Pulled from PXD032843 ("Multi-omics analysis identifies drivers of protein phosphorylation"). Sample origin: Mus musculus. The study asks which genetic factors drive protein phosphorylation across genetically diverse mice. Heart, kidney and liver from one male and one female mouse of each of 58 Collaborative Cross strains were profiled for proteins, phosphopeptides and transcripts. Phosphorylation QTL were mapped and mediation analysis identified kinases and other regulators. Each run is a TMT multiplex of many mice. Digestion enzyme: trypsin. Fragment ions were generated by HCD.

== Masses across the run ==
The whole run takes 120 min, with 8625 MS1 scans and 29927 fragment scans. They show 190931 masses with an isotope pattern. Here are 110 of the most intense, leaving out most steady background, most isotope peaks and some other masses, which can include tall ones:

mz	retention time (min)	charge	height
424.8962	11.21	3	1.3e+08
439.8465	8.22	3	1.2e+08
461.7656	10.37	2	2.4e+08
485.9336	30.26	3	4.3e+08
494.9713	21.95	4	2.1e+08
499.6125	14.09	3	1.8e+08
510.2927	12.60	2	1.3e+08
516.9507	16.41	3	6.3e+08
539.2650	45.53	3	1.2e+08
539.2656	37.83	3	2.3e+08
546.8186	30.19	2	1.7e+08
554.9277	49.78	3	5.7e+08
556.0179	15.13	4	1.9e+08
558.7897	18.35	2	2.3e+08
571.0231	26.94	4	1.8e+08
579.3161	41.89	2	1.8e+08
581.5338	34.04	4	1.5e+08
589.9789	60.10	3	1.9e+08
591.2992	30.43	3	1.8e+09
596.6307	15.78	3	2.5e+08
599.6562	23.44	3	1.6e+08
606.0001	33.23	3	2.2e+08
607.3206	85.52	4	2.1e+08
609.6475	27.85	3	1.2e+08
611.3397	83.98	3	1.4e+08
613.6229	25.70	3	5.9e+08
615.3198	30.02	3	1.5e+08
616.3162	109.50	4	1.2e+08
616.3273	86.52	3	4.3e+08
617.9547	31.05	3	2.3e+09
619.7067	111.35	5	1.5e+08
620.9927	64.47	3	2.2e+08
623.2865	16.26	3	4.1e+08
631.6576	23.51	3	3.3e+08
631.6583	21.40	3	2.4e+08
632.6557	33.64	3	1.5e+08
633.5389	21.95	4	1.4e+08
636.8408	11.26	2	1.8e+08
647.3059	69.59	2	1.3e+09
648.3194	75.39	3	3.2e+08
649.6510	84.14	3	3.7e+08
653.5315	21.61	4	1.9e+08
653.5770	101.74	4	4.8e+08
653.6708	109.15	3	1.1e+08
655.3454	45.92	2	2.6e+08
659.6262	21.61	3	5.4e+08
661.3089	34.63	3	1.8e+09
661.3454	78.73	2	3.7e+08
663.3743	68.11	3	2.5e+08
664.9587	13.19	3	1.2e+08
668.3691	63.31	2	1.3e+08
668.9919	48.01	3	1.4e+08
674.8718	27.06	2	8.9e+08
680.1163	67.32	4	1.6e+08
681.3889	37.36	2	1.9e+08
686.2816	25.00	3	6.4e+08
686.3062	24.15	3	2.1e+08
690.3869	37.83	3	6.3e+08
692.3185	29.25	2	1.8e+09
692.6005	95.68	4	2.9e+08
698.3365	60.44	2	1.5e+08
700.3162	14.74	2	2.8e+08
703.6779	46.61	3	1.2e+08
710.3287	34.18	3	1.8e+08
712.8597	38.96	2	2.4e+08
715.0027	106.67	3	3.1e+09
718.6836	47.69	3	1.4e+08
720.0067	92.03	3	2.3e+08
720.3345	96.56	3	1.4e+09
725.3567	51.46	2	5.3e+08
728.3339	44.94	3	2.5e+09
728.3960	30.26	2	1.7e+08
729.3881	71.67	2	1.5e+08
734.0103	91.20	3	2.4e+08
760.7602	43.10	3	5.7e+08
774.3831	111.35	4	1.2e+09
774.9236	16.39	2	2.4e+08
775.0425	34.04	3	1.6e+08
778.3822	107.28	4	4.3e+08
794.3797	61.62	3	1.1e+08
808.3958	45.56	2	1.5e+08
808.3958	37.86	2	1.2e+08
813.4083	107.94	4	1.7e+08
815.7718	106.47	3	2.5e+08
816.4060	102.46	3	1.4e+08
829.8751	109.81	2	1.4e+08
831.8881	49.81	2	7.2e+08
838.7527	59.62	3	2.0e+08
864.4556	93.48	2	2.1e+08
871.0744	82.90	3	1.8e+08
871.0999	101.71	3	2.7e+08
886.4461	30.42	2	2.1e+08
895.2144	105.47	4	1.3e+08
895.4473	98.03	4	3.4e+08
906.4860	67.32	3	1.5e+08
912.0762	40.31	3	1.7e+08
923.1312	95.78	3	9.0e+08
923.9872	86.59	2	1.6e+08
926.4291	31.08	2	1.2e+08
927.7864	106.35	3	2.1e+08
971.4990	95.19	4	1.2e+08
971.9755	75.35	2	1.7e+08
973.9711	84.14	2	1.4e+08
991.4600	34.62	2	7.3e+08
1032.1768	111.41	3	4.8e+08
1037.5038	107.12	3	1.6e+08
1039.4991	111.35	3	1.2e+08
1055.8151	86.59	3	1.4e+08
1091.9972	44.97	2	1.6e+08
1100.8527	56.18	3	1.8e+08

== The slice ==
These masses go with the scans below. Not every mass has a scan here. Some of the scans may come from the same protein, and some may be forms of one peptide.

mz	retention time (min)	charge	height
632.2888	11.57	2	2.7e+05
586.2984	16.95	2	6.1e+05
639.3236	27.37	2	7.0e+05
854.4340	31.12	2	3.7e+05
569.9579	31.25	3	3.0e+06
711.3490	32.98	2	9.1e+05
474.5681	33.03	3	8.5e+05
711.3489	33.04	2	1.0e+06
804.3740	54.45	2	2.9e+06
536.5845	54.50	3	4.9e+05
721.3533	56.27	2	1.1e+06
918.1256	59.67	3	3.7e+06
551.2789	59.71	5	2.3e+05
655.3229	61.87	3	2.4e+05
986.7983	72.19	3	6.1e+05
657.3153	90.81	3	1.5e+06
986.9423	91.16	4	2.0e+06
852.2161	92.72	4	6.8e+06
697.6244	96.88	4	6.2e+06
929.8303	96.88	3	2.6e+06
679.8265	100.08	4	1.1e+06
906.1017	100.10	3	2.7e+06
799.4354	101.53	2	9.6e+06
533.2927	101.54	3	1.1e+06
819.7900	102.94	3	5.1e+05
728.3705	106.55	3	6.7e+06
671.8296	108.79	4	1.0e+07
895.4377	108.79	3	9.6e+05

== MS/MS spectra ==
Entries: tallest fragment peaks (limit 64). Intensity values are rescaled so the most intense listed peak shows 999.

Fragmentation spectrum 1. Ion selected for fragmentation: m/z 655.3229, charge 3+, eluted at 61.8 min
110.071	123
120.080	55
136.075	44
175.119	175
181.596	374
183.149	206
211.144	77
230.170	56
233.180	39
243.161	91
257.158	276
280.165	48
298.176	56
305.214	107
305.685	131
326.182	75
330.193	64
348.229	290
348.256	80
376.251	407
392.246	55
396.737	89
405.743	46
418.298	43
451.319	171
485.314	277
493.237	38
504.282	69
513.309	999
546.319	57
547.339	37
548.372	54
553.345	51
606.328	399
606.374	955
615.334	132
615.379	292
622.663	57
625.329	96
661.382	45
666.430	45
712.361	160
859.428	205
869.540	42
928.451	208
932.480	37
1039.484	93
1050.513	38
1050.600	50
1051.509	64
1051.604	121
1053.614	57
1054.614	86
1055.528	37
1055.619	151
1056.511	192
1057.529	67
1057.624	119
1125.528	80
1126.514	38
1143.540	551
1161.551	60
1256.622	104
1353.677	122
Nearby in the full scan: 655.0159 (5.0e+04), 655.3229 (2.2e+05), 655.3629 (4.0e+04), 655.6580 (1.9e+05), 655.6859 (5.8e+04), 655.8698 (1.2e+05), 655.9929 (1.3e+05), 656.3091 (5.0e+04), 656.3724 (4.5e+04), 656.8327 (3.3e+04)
Identified fragments: 175.12 = y1, 625.33 = y5, 712.36 = y6, 859.43 = y7, 376.25 = b1, 513.31 = b2, 257.16 = b2(2+), 305.69 = b3(2+), 405.74 = b5(2+), 928.45 = y8-98, 1056.51 = y9-98, 1143.54 = y10-98, 1256.62 = y11-98, 1353.68 = y12-98, 396.74 = b5-18(2+), 504.28 = b7-98(2+), 348.26 = a1, 485.31 = a2, 622.66 = precursor-98(3+), 183.15 = internal-PL-28, 211.14 = internal-PL, 280.17 = internal-PLS-18, 298.18 = internal-PLS, 110.07 = Imm-H, 120.08 = Imm-F, 136.08 = Imm-Y, 305.21 = cleaved tag
Proposed peptides:
  (tmtpro)-AHPLSQS(ph)FSSYSIR | confident, 98%

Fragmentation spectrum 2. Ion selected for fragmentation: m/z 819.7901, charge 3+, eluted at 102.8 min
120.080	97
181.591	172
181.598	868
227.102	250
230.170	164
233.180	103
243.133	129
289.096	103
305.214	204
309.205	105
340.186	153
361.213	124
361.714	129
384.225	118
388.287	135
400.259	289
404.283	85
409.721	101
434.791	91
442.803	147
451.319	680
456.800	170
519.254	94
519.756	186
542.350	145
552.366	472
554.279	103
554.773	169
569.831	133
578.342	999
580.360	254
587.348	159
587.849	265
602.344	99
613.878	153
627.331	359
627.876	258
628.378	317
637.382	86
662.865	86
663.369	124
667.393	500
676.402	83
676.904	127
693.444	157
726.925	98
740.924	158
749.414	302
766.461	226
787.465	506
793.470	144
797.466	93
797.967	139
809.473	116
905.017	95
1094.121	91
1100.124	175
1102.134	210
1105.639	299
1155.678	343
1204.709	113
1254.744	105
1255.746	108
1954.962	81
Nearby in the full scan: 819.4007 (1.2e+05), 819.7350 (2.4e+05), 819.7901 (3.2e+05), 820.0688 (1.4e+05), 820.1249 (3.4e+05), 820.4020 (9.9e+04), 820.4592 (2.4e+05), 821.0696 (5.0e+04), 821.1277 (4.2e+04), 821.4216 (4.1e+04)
Identified fragments: 451.32 = y1, 552.37 = y2, 667.39 = y3, 766.46 = y4, 1105.64 = y7, 1204.71 = y8, 404.28 = b1, 309.21 = b3(2+), 627.33 = b8(2+), 400.26 = b5-98(2+), 456.80 = b6-98(2+), 1155.68 = b8-98, 578.34 = b8-98(2+), 1254.74 = b9-98, 627.88 = b9-98(2+), 676.40 = b10-98(2+), 740.92 = b11-98(2+), 797.47 = b12-98(2+), 227.10 = internal-PE, 243.13 = internal-EL, 340.19 = internal-PEL, 554.28 = internal-PELVD, 305.21 = cleaved tag, 628.38 = b9-98(2+)+i, 676.90 = b10-98(2+)+i, 797.97 = b12-98(2+)+i, 1255.75 = b9-98+i
Proposed peptides:
  (tmtpro)-VGRLS(ph)LQDVPELVDTK(tmtpro) | confident, 99%

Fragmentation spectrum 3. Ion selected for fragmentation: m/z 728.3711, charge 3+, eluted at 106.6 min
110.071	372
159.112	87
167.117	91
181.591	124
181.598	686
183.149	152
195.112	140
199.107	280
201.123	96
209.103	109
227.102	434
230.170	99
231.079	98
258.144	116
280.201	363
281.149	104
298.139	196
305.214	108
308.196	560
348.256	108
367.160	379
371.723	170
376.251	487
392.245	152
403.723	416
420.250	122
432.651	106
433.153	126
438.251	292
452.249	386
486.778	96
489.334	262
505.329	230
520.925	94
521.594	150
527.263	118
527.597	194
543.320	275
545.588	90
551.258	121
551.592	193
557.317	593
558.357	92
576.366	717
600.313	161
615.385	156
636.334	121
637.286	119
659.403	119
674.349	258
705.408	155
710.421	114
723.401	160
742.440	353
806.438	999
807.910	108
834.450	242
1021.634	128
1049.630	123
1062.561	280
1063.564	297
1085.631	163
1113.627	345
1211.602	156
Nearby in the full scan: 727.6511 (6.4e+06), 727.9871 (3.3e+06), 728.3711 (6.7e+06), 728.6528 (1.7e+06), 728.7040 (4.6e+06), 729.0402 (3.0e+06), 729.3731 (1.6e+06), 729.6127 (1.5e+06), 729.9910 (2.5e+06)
Identified fragments: 281.15 = y2, 392.25 = b1, 505.33 = b2, 576.37 = b3, 723.40 = b4, 1211.60 = b8, 558.36 = b3-18, 659.40 = b4-64, 806.44 = b5-98, 1113.63 = b8-98, 258.14 = internal-ASV, 298.14 = internal-PEA, 308.20 = internal-PPL, 615.39 = internal-PPLPPL, 305.21 = cleaved tag
Proposed peptides:
  (tmtpro)-SLAM(ox)T(ph)PPLPPLPEASVY | probable, 90%

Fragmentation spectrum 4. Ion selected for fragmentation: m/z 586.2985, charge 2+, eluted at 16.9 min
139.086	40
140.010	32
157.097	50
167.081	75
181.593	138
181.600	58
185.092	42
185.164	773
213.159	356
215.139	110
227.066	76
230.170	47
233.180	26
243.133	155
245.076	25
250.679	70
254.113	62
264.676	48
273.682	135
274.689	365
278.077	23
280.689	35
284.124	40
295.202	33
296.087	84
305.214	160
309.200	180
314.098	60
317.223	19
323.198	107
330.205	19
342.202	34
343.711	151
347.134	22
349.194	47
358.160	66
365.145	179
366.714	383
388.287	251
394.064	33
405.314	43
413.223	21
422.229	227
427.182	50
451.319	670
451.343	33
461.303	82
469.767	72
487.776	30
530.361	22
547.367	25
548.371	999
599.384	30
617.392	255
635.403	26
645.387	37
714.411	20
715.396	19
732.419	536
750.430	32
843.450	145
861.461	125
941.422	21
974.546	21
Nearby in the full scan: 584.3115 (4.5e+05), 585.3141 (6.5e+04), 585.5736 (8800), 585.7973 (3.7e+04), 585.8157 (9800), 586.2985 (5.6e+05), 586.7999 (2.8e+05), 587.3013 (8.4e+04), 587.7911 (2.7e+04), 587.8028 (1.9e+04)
Identified fragments: none
Proposed peptides: none found

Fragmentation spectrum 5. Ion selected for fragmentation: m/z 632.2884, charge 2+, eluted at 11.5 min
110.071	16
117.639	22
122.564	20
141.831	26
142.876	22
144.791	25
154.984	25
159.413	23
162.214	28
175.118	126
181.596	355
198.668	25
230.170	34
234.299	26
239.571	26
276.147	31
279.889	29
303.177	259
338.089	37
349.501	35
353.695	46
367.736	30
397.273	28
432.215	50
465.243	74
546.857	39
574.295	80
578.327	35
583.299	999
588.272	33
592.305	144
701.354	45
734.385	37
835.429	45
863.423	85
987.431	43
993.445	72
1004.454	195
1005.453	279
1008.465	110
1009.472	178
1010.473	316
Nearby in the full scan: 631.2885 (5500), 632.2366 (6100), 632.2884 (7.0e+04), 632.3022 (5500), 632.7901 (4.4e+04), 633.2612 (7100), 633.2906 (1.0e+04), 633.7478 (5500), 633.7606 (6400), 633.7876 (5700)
Identified fragments: 175.12 = y1, 303.18 = y2, 432.22 = y3, 465.24 = b1, 578.33 = b2, 588.27 = y5-98, 701.35 = y6-98, 734.39 = b4-98, 863.42 = b5-98, 583.30 = precursor-98(2+)
Proposed peptides:
  (tmtpro)-C(cam)LSS(ph)EQR | likely, 70%
  (tmtpro)-C(cam)LS(ph)SEQR | unlikely, 30%
Too few site-determining ions to place the modification firmly.

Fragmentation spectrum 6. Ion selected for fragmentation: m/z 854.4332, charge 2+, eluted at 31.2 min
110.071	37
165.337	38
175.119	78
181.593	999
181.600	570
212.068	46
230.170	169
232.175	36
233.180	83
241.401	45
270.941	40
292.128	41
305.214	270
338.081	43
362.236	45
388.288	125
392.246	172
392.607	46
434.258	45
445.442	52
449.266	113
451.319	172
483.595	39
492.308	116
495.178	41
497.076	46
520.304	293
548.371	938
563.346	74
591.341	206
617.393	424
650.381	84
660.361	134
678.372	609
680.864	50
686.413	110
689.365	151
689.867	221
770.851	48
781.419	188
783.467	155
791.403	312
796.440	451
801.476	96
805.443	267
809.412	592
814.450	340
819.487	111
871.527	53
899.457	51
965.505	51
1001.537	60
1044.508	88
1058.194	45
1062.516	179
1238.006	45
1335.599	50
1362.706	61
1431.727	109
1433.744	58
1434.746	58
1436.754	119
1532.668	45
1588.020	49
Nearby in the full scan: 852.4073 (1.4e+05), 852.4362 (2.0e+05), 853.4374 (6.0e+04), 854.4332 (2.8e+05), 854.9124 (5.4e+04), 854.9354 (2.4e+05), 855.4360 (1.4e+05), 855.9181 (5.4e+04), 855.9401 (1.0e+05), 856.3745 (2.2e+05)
Identified fragments: 451.32 = y1, 548.37 = y2, 899.46 = y5, 392.25 = b1, 449.27 = b2, 520.30 = b3, 591.34 = b4, 678.37 = b5, 809.41 = b6, 617.39 = y3-98, 801.48 = y5-98, 660.36 = b5-18, 791.40 = b6-18, 1062.52 = b9-98, 492.31 = a3, 563.35 = a4, 650.38 = a5, 781.42 = a6, 805.44 = precursor-98(2+), 305.21 = cleaved tag
Proposed peptides:
  (tmtpro)-SGAASMPSS(ph)PK(tmtpro) | probable, 95%

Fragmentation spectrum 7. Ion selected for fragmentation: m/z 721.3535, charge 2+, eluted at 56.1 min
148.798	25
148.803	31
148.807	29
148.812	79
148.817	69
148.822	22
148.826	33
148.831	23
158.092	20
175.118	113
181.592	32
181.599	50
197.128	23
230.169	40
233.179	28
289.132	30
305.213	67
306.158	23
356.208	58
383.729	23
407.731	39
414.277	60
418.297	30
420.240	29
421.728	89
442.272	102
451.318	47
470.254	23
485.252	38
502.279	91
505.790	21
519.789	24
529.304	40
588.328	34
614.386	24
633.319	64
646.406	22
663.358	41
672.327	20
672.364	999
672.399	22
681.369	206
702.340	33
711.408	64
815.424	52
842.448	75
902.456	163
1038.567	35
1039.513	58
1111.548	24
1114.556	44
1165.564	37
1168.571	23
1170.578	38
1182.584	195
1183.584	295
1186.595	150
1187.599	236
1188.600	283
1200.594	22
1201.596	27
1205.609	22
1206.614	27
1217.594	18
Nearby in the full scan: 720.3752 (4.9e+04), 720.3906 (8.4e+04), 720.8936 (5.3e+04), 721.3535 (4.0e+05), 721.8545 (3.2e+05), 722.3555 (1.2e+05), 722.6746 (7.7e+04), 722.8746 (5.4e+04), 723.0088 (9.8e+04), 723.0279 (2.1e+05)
Identified fragments: 175.12 = y1, 306.16 = y2, 502.28 = y4, 633.32 = y5, 442.27 = b1, 529.30 = b2, 158.09 = y1-17, 289.13 = y2-17, 485.25 = y4-17, 702.34 = y6-98, 815.42 = y7-98, 902.46 = y8-98, 711.41 = b4-98, 356.21 = b4-98(2+), 842.45 = b5-98, 421.73 = b5-98(2+), 470.25 = b6-98(2+), 1038.57 = b7-98, 519.79 = b7-98(2+), 414.28 = a1, 614.39 = a3, 672.36 = precursor-98(2+), 197.13 = internal-PV, 305.21 = cleaved tag
Proposed peptides:
  (tmtpro)-HSIS(ph)MPVMR | confident, 99%

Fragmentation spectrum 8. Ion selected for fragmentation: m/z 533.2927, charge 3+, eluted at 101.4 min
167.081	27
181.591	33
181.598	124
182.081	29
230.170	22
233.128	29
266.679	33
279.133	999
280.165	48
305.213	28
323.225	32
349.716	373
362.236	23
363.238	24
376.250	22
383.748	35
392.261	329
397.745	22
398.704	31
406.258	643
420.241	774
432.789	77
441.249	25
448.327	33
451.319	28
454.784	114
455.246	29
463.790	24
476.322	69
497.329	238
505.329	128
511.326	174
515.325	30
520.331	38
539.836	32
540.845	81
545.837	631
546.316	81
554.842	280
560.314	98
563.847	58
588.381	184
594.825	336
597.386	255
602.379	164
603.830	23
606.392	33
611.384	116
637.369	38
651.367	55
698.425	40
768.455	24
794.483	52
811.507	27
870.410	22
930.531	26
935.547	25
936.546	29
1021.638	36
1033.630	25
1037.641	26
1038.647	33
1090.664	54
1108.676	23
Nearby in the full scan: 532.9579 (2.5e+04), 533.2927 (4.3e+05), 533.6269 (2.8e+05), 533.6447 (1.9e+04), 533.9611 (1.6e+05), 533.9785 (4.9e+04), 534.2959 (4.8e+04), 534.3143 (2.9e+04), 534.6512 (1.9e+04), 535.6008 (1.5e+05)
Identified fragments: 182.08 = y1, 279.13 = y2, 376.25 = b1, 266.68 = b2(2+), 398.70 = b4(2+), 455.25 = b5(2+), 560.31 = b7(2+), 603.83 = b8(2+), 515.33 = b2-17, 698.43 = b4-98, 349.72 = b4-98(2+), 811.51 = b5-98, 406.26 = b5-98(2+), 454.78 = b6-98(2+), 1021.64 = b7-98, 511.33 = b7-98(2+), 1108.68 = b8-98, 554.84 = b8-98(2+), 594.83 = b8-18(2+), 651.37 = b9-18(2+), 305.21 = cleaved tag
Proposed peptides:
  (tmtpro)-ARPS(ph)LPLSLPY | confident, 99%

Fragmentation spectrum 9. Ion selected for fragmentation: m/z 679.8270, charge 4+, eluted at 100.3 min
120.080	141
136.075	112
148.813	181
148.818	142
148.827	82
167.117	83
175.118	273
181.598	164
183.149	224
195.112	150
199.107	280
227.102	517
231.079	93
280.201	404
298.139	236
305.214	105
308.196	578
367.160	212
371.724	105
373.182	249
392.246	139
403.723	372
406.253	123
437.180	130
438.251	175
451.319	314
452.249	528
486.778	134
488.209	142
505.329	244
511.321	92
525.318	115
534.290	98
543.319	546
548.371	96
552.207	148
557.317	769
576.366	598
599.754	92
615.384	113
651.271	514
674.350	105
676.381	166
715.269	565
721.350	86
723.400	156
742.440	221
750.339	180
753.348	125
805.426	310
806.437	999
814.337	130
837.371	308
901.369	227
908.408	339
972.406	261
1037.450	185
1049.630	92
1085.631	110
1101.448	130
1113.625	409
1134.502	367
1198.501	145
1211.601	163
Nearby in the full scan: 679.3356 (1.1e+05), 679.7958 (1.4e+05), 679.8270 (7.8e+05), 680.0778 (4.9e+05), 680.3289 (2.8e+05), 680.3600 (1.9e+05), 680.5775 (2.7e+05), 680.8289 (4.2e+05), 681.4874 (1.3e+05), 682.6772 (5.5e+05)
Relative to scan 3, the neutral mass is about 533.19 Da heavier. Shared peaks include that scan's b1, b2, b3, b4 and b8. Moved by the same mass: scan 3's y2 to 814.34 (y6 here).
Identified fragments: 175.12 = y1, 437.18 = y3, 552.21 = y4, 715.27 = y5, 814.34 = y6, 901.37 = y7, 972.41 = y8, 1101.45 = y9, 1198.50 = y10, 599.75 = y10(2+), 753.35 = y13(2+), 392.25 = b1, 505.33 = b2, 576.37 = b3, 723.40 = b4, 1211.60 = b8, 373.18 = y3-64, 488.21 = y4-64, 651.27 = y5-64, 750.34 = y6-64, 837.37 = y7-64, 908.41 = y8-64, 1037.45 = y9-64, 1134.50 = y10-64, 721.35 = y13-64(2+), 806.44 = b5-98, 1113.63 = b8-98, 548.37 = a3, 298.14 = internal-PEA, 308.20 = internal-PPL, 534.29 = internal-PPLPE, 615.38 = internal-PPLPPL, 136.08 = Imm-Y, 305.21 = cleaved tag
Proposed peptides:
  (tmtpro)-SLAM(ox)T(ph)PPLPPLPEASVYDM(ox)DR | confident, 99%

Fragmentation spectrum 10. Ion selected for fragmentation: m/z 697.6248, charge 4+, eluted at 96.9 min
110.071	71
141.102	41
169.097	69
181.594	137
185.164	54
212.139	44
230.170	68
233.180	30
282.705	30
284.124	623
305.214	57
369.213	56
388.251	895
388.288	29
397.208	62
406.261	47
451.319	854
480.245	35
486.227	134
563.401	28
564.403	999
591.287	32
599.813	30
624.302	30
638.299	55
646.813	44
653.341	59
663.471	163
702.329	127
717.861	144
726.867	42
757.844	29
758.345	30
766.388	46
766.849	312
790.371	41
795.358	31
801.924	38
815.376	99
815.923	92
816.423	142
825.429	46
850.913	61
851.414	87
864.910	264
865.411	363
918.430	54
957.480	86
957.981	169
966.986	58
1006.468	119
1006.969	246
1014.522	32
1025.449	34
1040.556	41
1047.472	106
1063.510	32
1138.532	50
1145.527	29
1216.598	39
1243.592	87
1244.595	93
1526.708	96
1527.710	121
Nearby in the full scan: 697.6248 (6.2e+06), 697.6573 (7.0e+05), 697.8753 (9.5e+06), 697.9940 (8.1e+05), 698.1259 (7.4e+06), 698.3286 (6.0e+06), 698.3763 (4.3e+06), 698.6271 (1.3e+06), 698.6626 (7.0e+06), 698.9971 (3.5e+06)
Identified fragments: 451.32 = y1, 564.40 = y2, 282.71 = y2(2+), 663.47 = y3, 486.23 = b1, 795.36 = b4, 1025.45 = b6, 1138.53 = b7, 638.30 = b8(2+), 702.33 = b9(2+), 766.85 = b10(2+), 815.38 = b11(2+), 864.91 = b12(2+), 1006.47 = b15(2+), 1040.56 = b7-98, 653.34 = b9-98(2+), 717.86 = b10-98(2+), 757.84 = b10-18(2+), 766.39 = b11-98(2+), 815.92 = b12-98(2+), 957.48 = b15-98(2+), 141.10 = internal-PA-28, 169.10 = internal-PA, 284.12 = internal-PAD, 397.21 = internal-PADL, 480.25 = internal-PVPAD, 110.07 = Imm-H, 305.21 = cleaved tag, 758.35 = b10-18(2+)+i, 816.42 = b12-98(2+)+i, 865.41 = b12(2+)+i, 957.98 = b15-98(2+)+i, 1006.97 = b15(2+)+i
Proposed peptides:
  (tmtpro)-T(ph)PPDTELHQEPVPADLVLK(tmtpro) | confident, 98%

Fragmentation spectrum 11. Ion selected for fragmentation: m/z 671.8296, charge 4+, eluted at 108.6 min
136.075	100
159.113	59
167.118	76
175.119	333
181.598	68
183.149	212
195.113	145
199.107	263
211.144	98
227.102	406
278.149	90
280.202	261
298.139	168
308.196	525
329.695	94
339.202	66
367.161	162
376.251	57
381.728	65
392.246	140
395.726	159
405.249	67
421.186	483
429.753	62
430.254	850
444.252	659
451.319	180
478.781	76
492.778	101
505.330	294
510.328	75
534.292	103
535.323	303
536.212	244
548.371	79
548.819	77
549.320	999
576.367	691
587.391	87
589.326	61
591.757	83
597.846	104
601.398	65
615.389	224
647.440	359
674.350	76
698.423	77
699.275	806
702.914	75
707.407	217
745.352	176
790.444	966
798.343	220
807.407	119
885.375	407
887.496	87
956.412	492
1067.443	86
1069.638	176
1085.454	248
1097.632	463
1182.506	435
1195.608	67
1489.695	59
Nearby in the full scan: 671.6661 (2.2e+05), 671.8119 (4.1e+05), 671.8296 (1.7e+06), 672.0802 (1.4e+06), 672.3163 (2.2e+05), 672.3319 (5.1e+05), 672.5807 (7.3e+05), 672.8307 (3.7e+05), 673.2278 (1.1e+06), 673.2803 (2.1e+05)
Compared with scan 9, the neutral mass is about 31.99 Da lighter. The peaks in common include that scan's b1, b2, b3 and y1.
Identified fragments: 175.12 = y1, 421.19 = y3, 536.21 = y4, 699.28 = y5, 798.34 = y6, 885.38 = y7, 956.41 = y8, 1085.45 = y9, 1182.51 = y10, 591.76 = y10(2+), 1489.70 = y13, 745.35 = y13(2+), 392.25 = b1, 505.33 = b2, 576.37 = b3, 707.41 = b4, 1195.61 = b8, 1067.44 = y9-18, 790.44 = b5-98, 887.50 = b6-98, 1097.63 = b8-98, 548.37 = a3, 167.12 = internal-PP-28, 183.15 = internal-PL-28, 195.11 = internal-PP, 199.11 = internal-PE-28, 211.14 = internal-PL, 227.10 = internal-PE, 298.14 = internal-PEA, 308.20 = internal-PPL, 405.25 = internal-PPLP, 534.29 = internal-PPLPE, 615.39 = internal-PPLPPL, 136.08 = Imm-Y
Proposed peptides:
  (tmtpro)-SLAMT(ph)PPLPPLPEASVYDMDR | confident, 99%

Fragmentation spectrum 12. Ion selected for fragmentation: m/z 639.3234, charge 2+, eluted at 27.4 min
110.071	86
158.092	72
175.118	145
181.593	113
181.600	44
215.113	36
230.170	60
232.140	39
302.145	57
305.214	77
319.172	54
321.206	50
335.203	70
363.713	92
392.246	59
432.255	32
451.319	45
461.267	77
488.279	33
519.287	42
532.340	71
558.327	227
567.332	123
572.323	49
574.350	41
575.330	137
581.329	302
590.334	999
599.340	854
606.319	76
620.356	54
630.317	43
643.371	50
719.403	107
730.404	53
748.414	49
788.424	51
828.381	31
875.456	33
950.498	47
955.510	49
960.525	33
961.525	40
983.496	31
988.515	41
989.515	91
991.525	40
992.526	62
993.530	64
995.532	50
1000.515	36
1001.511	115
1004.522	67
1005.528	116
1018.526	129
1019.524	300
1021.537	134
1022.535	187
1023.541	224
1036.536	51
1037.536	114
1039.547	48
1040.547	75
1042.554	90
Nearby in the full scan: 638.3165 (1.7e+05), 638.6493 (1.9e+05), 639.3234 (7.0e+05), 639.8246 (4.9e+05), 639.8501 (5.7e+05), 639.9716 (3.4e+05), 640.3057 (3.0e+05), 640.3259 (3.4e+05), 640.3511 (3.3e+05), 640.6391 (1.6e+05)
Identified fragments: 175.12 = y1, 232.14 = y2, 319.17 = y3, 432.26 = y4, 519.29 = y5, 606.32 = y6, 719.40 = y7, 392.25 = b1, 158.09 = y1-17, 215.11 = y2-17, 302.15 = y3-17, 788.42 = y8-98, 461.27 = b2-98, 574.35 = b3-98, 748.41 = b5-98, 828.38 = b5-18, 590.33 = precursor-98(2+), 630.32 = precursor-18(2+), 305.21 = cleaved tag
Proposed peptides:
  (tmtpro)-SS(ph)ISSISGR | confident, 99%

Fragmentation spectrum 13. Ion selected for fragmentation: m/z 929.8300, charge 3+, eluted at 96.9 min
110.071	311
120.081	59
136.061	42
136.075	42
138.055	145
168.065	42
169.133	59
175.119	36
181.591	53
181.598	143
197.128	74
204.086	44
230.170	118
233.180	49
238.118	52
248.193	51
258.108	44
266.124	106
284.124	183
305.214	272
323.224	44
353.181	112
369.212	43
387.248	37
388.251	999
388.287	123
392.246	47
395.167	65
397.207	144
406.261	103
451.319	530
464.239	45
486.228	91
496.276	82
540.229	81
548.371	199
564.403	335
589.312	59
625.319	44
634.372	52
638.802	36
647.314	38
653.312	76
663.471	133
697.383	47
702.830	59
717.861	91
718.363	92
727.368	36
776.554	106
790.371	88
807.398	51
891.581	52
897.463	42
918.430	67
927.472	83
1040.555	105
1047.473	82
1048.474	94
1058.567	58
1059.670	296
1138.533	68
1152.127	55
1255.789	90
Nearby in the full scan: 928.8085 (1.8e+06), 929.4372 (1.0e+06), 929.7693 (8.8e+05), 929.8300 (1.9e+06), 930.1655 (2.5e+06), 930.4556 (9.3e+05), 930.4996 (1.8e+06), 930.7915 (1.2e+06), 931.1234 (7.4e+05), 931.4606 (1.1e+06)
Same neutral mass as scan 10, in a different charge state and at about the same time. Shared peaks include scan 10's b1, b7, y1, y2 and y3.
Identified fragments: 451.32 = y1, 564.40 = y2, 663.47 = y3, 776.55 = y4, 891.58 = y5, 1059.67 = y7, 1255.79 = y9, 486.23 = b1, 1138.53 = b7, 697.38 = b4-98, 927.47 = b6-98, 1040.56 = b7-98, 589.31 = b8-98(2+), 717.86 = b10-98(2+), 284.12 = internal-PAD, 395.17 = internal-HQE, 397.21 = internal-PADL, 496.28 = internal-PADLV, 540.23 = internal-PPDTE, 653.31 = internal-PPDTEL, 110.07 = Imm-H, 305.21 = cleaved tag, 718.36 = b10-98(2+)+i
Proposed peptides:
  (tmtpro)-T(ph)PPDTELHQEPVPADLVLK(tmtpro) | probable, 95%

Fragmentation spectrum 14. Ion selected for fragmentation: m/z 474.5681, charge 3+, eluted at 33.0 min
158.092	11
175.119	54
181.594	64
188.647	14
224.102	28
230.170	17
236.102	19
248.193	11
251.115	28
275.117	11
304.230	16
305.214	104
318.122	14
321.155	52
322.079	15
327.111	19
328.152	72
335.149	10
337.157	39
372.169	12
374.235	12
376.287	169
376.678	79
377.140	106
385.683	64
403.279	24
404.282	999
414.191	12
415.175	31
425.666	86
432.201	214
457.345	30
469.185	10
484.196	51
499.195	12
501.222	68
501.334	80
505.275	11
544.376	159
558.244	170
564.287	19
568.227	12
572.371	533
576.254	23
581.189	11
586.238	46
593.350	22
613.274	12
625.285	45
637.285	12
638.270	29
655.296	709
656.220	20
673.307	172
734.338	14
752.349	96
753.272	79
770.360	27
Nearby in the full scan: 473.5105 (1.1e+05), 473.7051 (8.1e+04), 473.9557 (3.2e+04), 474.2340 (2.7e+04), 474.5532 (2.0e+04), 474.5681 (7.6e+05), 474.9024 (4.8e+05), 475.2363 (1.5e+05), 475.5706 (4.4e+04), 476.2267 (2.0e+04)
Identified fragments: 175.12 = y1, 335.15 = y2, 432.20 = y3, 656.22 = y5, 753.27 = y6, 377.14 = y6(2+), 425.67 = y7(2+), 404.28 = b1, 501.33 = b2, 572.37 = b3, 158.09 = y1-17, 318.12 = y2-17, 414.19 = y3-18, 415.18 = y3-17, 501.22 = y4-98, 581.19 = y4-18, 251.12 = y4-98(2+), 558.24 = y5-98, 655.30 = y6-98, 328.15 = y6-98(2+), 752.35 = y7-98, 376.68 = y7-98(2+), 376.29 = a1, 544.38 = a3, 322.08 = internal-PGS(ph), 305.21 = cleaved tag
Proposed peptides:
  (tmtpro)-VPAPPGS(ph)PC(cam)R | confident, 99%

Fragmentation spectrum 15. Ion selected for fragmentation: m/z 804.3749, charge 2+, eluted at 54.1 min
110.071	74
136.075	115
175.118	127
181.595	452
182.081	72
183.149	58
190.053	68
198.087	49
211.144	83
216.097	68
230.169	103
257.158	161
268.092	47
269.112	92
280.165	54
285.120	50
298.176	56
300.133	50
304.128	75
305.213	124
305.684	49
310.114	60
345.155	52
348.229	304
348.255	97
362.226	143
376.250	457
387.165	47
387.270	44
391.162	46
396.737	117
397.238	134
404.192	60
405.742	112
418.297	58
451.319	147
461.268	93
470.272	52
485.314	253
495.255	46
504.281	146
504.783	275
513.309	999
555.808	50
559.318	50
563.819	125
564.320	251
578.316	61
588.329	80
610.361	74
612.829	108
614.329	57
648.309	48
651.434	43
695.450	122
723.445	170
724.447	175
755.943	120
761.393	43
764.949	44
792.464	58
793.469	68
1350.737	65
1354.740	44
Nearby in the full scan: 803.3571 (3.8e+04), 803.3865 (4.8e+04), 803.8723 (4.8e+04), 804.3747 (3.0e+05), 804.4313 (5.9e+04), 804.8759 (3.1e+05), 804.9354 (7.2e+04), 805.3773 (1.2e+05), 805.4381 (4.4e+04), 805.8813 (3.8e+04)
Relative to scan 1, the neutral mass is about 356.21 Da lighter. The peaks in common include that scan's b1, b2 and b5(2+). Moved by the same mass: that scan's y5 to 269.11 (y2 here).
Identified fragments: 182.08 = y1, 269.11 = y2, 376.25 = b1, 513.31 = b2, 610.36 = b3, 723.45 = b4, 405.74 = b5(2+), 792.46 = b5-18, 396.74 = b5-18(2+), 504.28 = b7-98(2+), 348.26 = a1, 485.31 = a2, 695.45 = a4, 280.17 = internal-PLS-18, 298.18 = internal-PLS, 110.07 = Imm-H, 136.08 = Imm-Y, 305.21 = cleaved tag
Proposed peptides:
  (tmtpro)-AHPLSQS(ph)FSSY | likely, 65%
  (tmtpro)-AHPLS(ph)QSFSSY | unlikely, 30%
Too few site-determining ions to place the modification firmly.

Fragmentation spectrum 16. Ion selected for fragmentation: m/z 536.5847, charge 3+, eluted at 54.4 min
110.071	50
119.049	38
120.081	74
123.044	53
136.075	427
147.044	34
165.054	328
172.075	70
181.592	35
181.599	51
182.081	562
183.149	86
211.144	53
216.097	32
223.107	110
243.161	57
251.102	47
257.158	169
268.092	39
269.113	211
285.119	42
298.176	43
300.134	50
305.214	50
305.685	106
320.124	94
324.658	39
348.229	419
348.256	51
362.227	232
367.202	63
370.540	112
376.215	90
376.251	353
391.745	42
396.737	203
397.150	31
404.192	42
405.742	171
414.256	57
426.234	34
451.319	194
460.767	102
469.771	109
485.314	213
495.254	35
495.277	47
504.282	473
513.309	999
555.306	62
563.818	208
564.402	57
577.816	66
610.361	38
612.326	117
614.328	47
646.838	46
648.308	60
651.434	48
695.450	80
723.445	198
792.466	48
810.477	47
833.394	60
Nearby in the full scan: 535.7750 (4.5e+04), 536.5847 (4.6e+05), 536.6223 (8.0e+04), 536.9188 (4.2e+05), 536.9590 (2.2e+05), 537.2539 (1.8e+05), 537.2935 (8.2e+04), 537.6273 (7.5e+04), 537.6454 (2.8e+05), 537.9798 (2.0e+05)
Compared with scan 1, this peptide measures about 356.21 Da lighter. Shared peaks include that scan's b1, b2, b2(2+), b3(2+) and b5(2+). Shifted by that mass: scan 1's y5 to 269.11 (y2 here).
Identified fragments: 182.08 = y1, 269.11 = y2, 376.25 = b1, 513.31 = b2, 257.16 = b2(2+), 610.36 = b3, 305.69 = b3(2+), 723.45 = b4, 362.23 = b4(2+), 810.48 = b5, 405.74 = b5(2+), 469.77 = b6(2+), 251.10 = y2-18, 792.47 = b5-18, 396.74 = b5-18(2+), 460.77 = b6-18(2+), 504.28 = b7-98(2+), 577.82 = b8-98(2+), 348.26 = a1, 485.31 = a2, 695.45 = a4, 183.15 = internal-PL-28, 211.14 = internal-PL, 216.10 = internal-SQ, 298.18 = internal-PLS, 426.23 = internal-PLSQ, 110.07 = Imm-H, 120.08 = Imm-F, 136.08 = Imm-Y, 305.21 = cleaved tag
Proposed peptides:
  (tmtpro)-AHPLSQS(ph)FSSY | probable, 95%

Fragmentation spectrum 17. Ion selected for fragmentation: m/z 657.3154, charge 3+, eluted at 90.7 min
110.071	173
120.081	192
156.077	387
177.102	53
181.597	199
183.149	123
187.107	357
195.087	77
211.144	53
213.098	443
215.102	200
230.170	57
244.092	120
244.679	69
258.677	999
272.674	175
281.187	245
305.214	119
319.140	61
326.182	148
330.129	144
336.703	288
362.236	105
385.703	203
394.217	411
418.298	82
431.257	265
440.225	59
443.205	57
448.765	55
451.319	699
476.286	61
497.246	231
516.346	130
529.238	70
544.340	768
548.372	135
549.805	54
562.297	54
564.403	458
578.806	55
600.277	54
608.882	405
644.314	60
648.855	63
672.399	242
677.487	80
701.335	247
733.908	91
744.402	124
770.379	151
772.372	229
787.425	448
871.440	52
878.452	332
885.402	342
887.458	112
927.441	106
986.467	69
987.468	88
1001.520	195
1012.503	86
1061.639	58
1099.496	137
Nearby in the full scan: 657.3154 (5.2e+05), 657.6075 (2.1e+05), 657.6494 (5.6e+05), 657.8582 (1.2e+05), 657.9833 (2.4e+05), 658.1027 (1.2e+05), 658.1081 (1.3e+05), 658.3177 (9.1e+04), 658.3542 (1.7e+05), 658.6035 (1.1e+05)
Identified fragments: 156.08 = y1, 213.10 = y2, 326.18 = y3, 440.23 = y4, 497.25 = y5, 644.31 = y6, 701.34 = y7, 772.37 = y8, 871.44 = y9, 986.47 = y10, 362.24 = b1, 529.24 = b2, 770.38 = b4, 885.40 = b5, 1099.50 = b7, 195.09 = y2-18, 431.26 = b2-98, 544.34 = b3-98, 672.40 = b4-98, 787.43 = b5-98, 1001.52 = b7-98, 187.11 = internal-DV-28, 215.10 = internal-DV, 244.09 = internal-QD, 319.14 = internal-FGN, 330.13 = internal-DVD, 110.07 = Imm-H, 120.08 = Imm-F, 305.21 = cleaved tag
Proposed peptides:
  (tmtpro)-GS(ph)LQDVDVAGFGNLGH | confident, 99%

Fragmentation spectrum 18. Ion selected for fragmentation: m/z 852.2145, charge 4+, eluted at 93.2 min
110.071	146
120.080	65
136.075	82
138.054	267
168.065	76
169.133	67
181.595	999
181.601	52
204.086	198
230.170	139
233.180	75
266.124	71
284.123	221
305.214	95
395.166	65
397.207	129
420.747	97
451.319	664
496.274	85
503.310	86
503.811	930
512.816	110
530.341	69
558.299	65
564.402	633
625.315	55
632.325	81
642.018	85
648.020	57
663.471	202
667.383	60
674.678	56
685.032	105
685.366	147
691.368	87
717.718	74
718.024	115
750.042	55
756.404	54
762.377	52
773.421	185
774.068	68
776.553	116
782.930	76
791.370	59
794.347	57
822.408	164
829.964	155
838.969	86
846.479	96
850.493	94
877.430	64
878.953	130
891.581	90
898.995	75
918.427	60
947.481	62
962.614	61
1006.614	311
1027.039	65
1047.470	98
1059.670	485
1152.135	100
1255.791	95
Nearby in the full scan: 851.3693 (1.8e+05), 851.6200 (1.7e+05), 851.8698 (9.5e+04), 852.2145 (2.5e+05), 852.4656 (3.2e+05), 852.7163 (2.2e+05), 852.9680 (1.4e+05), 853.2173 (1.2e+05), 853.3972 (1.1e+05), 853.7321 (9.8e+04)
Relative to scan 10, this peptide measures about 618.36 Da heavier. Recurring here: scan 10's y1, y2 and y3. Moved by the same mass, divided by the ion's charge: that scan's b8(2+) to 947.48 (b11(2+) here).
Identified fragments: 451.32 = y1, 564.40 = y2, 663.47 = y3, 776.55 = y4, 891.58 = y5, 962.61 = y6, 1059.67 = y7, 530.34 = y7(2+), 1255.79 = y9, 822.41 = b9(2+), 878.95 = b10(2+), 947.48 = b11(2+), 674.68 = b12(3+), 750.04 = b14(3+), 877.43 = b18(3+), 1006.61 = b4-98, 503.81 = b4-98(2+), 773.42 = b9-98(2+), 829.96 = b10-98(2+), 1027.04 = b13-98(2+), 266.12 = internal-HQ, 284.12 = internal-PAD, 395.17 = internal-HQE, 397.21 = internal-PADL, 496.27 = internal-PADLV, 110.07 = Imm-H, 305.21 = cleaved tag
Proposed peptides:
  (tmtpro)-GEK(tmtpro)T(ph)PPDTELHQEPVPADLVLK(tmtpro) | likely, 80%
  (tmtpro)-GEK(tmtpro)TPPDT(ph)ELHQEPVPADLVLK(tmtpro) | unlikely, 20%
Too few site-determining ions to place the modification firmly.

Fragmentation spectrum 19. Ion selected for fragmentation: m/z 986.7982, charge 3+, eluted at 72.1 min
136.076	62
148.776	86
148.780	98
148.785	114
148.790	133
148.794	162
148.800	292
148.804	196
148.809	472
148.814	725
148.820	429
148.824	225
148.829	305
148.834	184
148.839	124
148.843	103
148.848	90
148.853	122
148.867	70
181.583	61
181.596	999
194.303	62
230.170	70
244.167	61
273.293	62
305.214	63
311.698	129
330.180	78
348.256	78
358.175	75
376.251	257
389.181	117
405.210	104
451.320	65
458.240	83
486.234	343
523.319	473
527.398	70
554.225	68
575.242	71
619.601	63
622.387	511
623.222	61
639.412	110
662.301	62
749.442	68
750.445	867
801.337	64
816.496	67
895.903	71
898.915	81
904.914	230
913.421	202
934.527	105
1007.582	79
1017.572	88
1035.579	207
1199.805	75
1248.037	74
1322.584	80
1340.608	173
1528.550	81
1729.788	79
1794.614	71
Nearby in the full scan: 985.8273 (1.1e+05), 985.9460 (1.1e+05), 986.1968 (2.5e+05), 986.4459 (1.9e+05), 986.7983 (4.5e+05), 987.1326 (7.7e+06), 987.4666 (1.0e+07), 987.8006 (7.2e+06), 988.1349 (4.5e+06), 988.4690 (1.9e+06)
Identified fragments: 405.21 = y3, 376.25 = b1, 523.32 = b2, 622.39 = b3, 750.45 = b4, 934.53 = b6, 1035.58 = b7, 1340.61 = y12-98, 913.42 = y16-98(2+), 1017.57 = b7-18, 348.26 = a1, 1007.58 = a7, 358.18 = internal-PPY, 389.18 = internal-PYQ, 486.23 = internal-PPYQ, 136.08 = Imm-Y, 305.21 = cleaved tag
Proposed peptides:
  (tmtpro)-AFVQPSTPPYQPLSSHS(ph)SEETER | unlikely, 30%
  (tmtpro)-AFVQPSTPPYQPLSS(ph)HSSEETER | unlikely, 25%
  (tmtpro)-AFVQPSTPPYQPLSSHSS(ph)EETER | unlikely, 20%
  (tmtpro)-AFVQPSTPPYQPLS(ph)SHSSEETER | unlikely, 10%
Too few site-determining ions to place the modification firmly.

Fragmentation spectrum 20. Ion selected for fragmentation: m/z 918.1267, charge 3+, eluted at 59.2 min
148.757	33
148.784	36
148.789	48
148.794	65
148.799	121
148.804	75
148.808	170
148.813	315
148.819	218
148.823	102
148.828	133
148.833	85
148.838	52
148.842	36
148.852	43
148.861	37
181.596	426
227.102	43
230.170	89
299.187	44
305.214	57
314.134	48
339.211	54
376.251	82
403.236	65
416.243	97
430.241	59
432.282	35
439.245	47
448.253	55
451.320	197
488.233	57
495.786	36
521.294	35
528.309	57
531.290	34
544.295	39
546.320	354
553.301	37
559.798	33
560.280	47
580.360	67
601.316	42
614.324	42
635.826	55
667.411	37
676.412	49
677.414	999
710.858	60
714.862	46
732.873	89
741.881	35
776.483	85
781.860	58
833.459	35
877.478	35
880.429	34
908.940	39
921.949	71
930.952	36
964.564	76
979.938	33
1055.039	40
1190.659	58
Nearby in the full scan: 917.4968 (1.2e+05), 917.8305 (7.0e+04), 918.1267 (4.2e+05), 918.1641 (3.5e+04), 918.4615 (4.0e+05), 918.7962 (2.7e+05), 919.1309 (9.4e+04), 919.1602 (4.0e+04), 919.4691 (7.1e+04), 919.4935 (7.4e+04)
Identified fragments: 451.32 = y1, 580.36 = y2, 677.41 = y3, 339.21 = y3(2+), 776.48 = y4, 964.56 = y6, 1190.66 = y8, 1055.04 = y17(2+), 376.25 = b1, 488.23 = b6(2+), 781.86 = b12(2+), 546.32 = b3-98, 877.48 = b6-98, 439.25 = b6-98(2+), 495.79 = b7-98(2+), 553.30 = b8-98(2+), 732.87 = b12-98(2+), 979.94 = b16-18(2+), 227.10 = internal-PE, 314.13 = internal-PES, 560.28 = internal-PPHLD, 305.21 = cleaved tag
Proposed peptides:
  (tmtpro)-ATS(ph)PPHLDGTSNPESTVPEK(tmtpro) | probable, 95%

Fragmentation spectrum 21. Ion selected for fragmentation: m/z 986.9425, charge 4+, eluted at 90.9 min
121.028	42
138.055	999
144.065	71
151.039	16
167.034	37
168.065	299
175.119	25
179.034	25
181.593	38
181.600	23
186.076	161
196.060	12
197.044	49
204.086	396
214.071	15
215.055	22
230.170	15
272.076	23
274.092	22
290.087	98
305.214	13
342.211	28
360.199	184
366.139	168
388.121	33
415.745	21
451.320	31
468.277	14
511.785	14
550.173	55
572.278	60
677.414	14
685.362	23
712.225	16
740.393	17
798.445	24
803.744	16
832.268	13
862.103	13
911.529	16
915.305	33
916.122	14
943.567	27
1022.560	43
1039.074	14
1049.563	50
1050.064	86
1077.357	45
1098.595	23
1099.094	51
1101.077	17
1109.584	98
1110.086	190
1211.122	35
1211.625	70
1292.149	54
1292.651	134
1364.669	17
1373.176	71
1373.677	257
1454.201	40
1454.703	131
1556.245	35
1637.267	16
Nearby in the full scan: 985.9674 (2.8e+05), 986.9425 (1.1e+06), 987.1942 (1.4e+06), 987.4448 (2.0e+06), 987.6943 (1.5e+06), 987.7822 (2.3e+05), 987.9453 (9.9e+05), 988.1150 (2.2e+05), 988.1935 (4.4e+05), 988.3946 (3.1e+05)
Identified fragments: none
Proposed peptides: unidentified

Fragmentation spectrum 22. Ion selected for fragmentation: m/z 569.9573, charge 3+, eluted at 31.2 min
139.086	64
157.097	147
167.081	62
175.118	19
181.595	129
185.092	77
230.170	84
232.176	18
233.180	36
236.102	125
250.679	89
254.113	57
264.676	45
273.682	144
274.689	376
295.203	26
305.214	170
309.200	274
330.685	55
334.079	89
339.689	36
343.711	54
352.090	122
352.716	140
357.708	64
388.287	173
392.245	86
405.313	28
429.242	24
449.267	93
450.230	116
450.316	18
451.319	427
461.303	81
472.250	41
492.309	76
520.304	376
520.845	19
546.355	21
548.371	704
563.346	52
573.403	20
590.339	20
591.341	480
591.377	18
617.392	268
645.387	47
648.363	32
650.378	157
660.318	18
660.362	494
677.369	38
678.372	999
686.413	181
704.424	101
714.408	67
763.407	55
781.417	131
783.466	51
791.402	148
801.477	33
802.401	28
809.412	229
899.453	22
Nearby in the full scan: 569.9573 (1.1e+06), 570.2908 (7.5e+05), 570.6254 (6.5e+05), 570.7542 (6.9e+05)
Same neutral mass as scan 6, at another charge and at about the same time. Recurring here: that scan's b2, b3, b4, b5, b6, y1, y2 and y5.
Identified fragments: 451.32 = y1, 548.37 = y2, 274.69 = y2(2+), 802.40 = y4, 899.45 = y5, 450.23 = y5(2+), 392.25 = b1, 449.27 = b2, 520.30 = b3, 591.34 = b4, 678.37 = b5, 809.41 = b6, 617.39 = y3-98, 309.20 = y3-98(2+), 704.42 = y4-98, 352.72 = y4-98(2+), 801.48 = y5-98, 660.36 = b5-18, 791.40 = b6-18, 492.31 = a3, 563.35 = a4, 650.38 = a5, 781.42 = a6, 157.10 = internal-PS-28, 167.08 = internal-PS-18, 185.09 = internal-PS, 334.08 = internal-PSS(ph)-18, 352.09 = internal-PSS(ph), 305.21 = cleaved tag
Proposed peptides:
  (tmtpro)-SGAASMPSS(ph)PK(tmtpro) | confident, 99%

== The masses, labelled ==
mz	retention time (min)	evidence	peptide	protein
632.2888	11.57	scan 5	(tmtpro)-C(cam)LSS(ph)EQR (site uncertain)	Sorbs1
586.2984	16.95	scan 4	unknown	-
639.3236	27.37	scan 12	(tmtpro)-SS(ph)ISSISGR	Phldb2
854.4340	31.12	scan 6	(tmtpro)-SGAASMPSS(ph)PK(tmtpro)	Phldb2
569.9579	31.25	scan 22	(tmtpro)-SGAASMPSS(ph)PK(tmtpro)	Phldb2
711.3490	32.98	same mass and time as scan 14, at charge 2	(tmtpro)-VPAPPGS(ph)PC(cam)R	Pml
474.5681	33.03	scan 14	(tmtpro)-VPAPPGS(ph)PC(cam)R	Pml
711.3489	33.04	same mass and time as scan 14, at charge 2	(tmtpro)-VPAPPGS(ph)PC(cam)R	Pml
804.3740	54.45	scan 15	(tmtpro)-AHPLSQS(ph)FSSY (site uncertain)	Tpd52l2
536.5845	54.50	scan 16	(tmtpro)-AHPLSQS(ph)FSSY	Tpd52l2
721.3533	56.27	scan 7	(tmtpro)-HSIS(ph)MPVMR	Tpd52l2
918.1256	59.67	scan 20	(tmtpro)-ATS(ph)PPHLDGTSNPESTVPEK(tmtpro)	Pml
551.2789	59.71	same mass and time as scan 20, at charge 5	(tmtpro)-ATS(ph)PPHLDGTSNPESTVPEK(tmtpro)	Pml
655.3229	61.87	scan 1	(tmtpro)-AHPLSQS(ph)FSSYSIR	Tpd52l2
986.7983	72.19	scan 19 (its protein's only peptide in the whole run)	(tmtpro)-AFVQPSTPPYQPLSSHS(ph)SEETER (site uncertain)	Cacna1c (rests on one peptide)
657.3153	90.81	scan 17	(tmtpro)-GS(ph)LQDVDVAGFGNLGH	Phldb2
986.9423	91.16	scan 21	unknown	-
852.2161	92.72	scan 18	(tmtpro)-GEK(tmtpro)T(ph)PPDTELHQEPVPADLVLK(tmtpro) (site uncertain)	Fyco1
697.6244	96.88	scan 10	(tmtpro)-T(ph)PPDTELHQEPVPADLVLK(tmtpro)	Fyco1
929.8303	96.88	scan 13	(tmtpro)-T(ph)PPDTELHQEPVPADLVLK(tmtpro)	Fyco1
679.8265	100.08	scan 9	(tmtpro)-SLAM(ox)T(ph)PPLPPLPEASVYDM(ox)DR	Sorbs1
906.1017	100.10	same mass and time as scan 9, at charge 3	(tmtpro)-SLAM(ox)T(ph)PPLPPLPEASVYDM(ox)DR	Sorbs1
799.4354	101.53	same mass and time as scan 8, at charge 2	(tmtpro)-ARPS(ph)LPLSLPY	Sorbs1
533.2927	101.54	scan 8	(tmtpro)-ARPS(ph)LPLSLPY	Sorbs1
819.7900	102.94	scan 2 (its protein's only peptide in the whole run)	(tmtpro)-VGRLS(ph)LQDVPELVDTK(tmtpro)	Rflnb (rests on one peptide)
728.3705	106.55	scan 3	(tmtpro)-SLAM(ox)T(ph)PPLPPLPEASVY	Sorbs1
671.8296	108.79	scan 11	(tmtpro)-SLAMT(ph)PPLPPLPEASVYDMDR	Sorbs1
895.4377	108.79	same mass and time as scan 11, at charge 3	(tmtpro)-SLAMT(ph)PPLPPLPEASVYDMDR	Sorbs1

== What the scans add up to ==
- Scans 1, 7, 15 and 16: 3 peptides of Tumor protein D52-like 2 (Tpd52l2, A2AUD5). These scans cover residues 160-182 of its 229 residues.
- Scans 3, 5, 8, 9 and 11: 4 peptides of Sorbin and SH3 domain containing 1 (Sorbs1, A0A5F8MPJ2). These scans cover residues 904-924, 931-941 and 1057-1063 of its 1189 residues.
- Scans 6, 12, 17 and 22: 3 peptides of Pleckstrin homology-like domain family B member 2 (Phldb2, Q8K1N2). These scans cover residues 195-205, 410-418 and 509-524 of its 1249 residues.
- Scans 10, 13 and 18: 2 peptides of FYVE and coiled-coil domain-containing protein 1 (Fyco1, Q8VDC1). These scans cover residues 369-390 of its 1437 residues.
- Scans 14 and 20: 2 peptides of Protein PML (Pml, Q60953). These scans cover residues 11-20 and 526-545 of its 885 residues.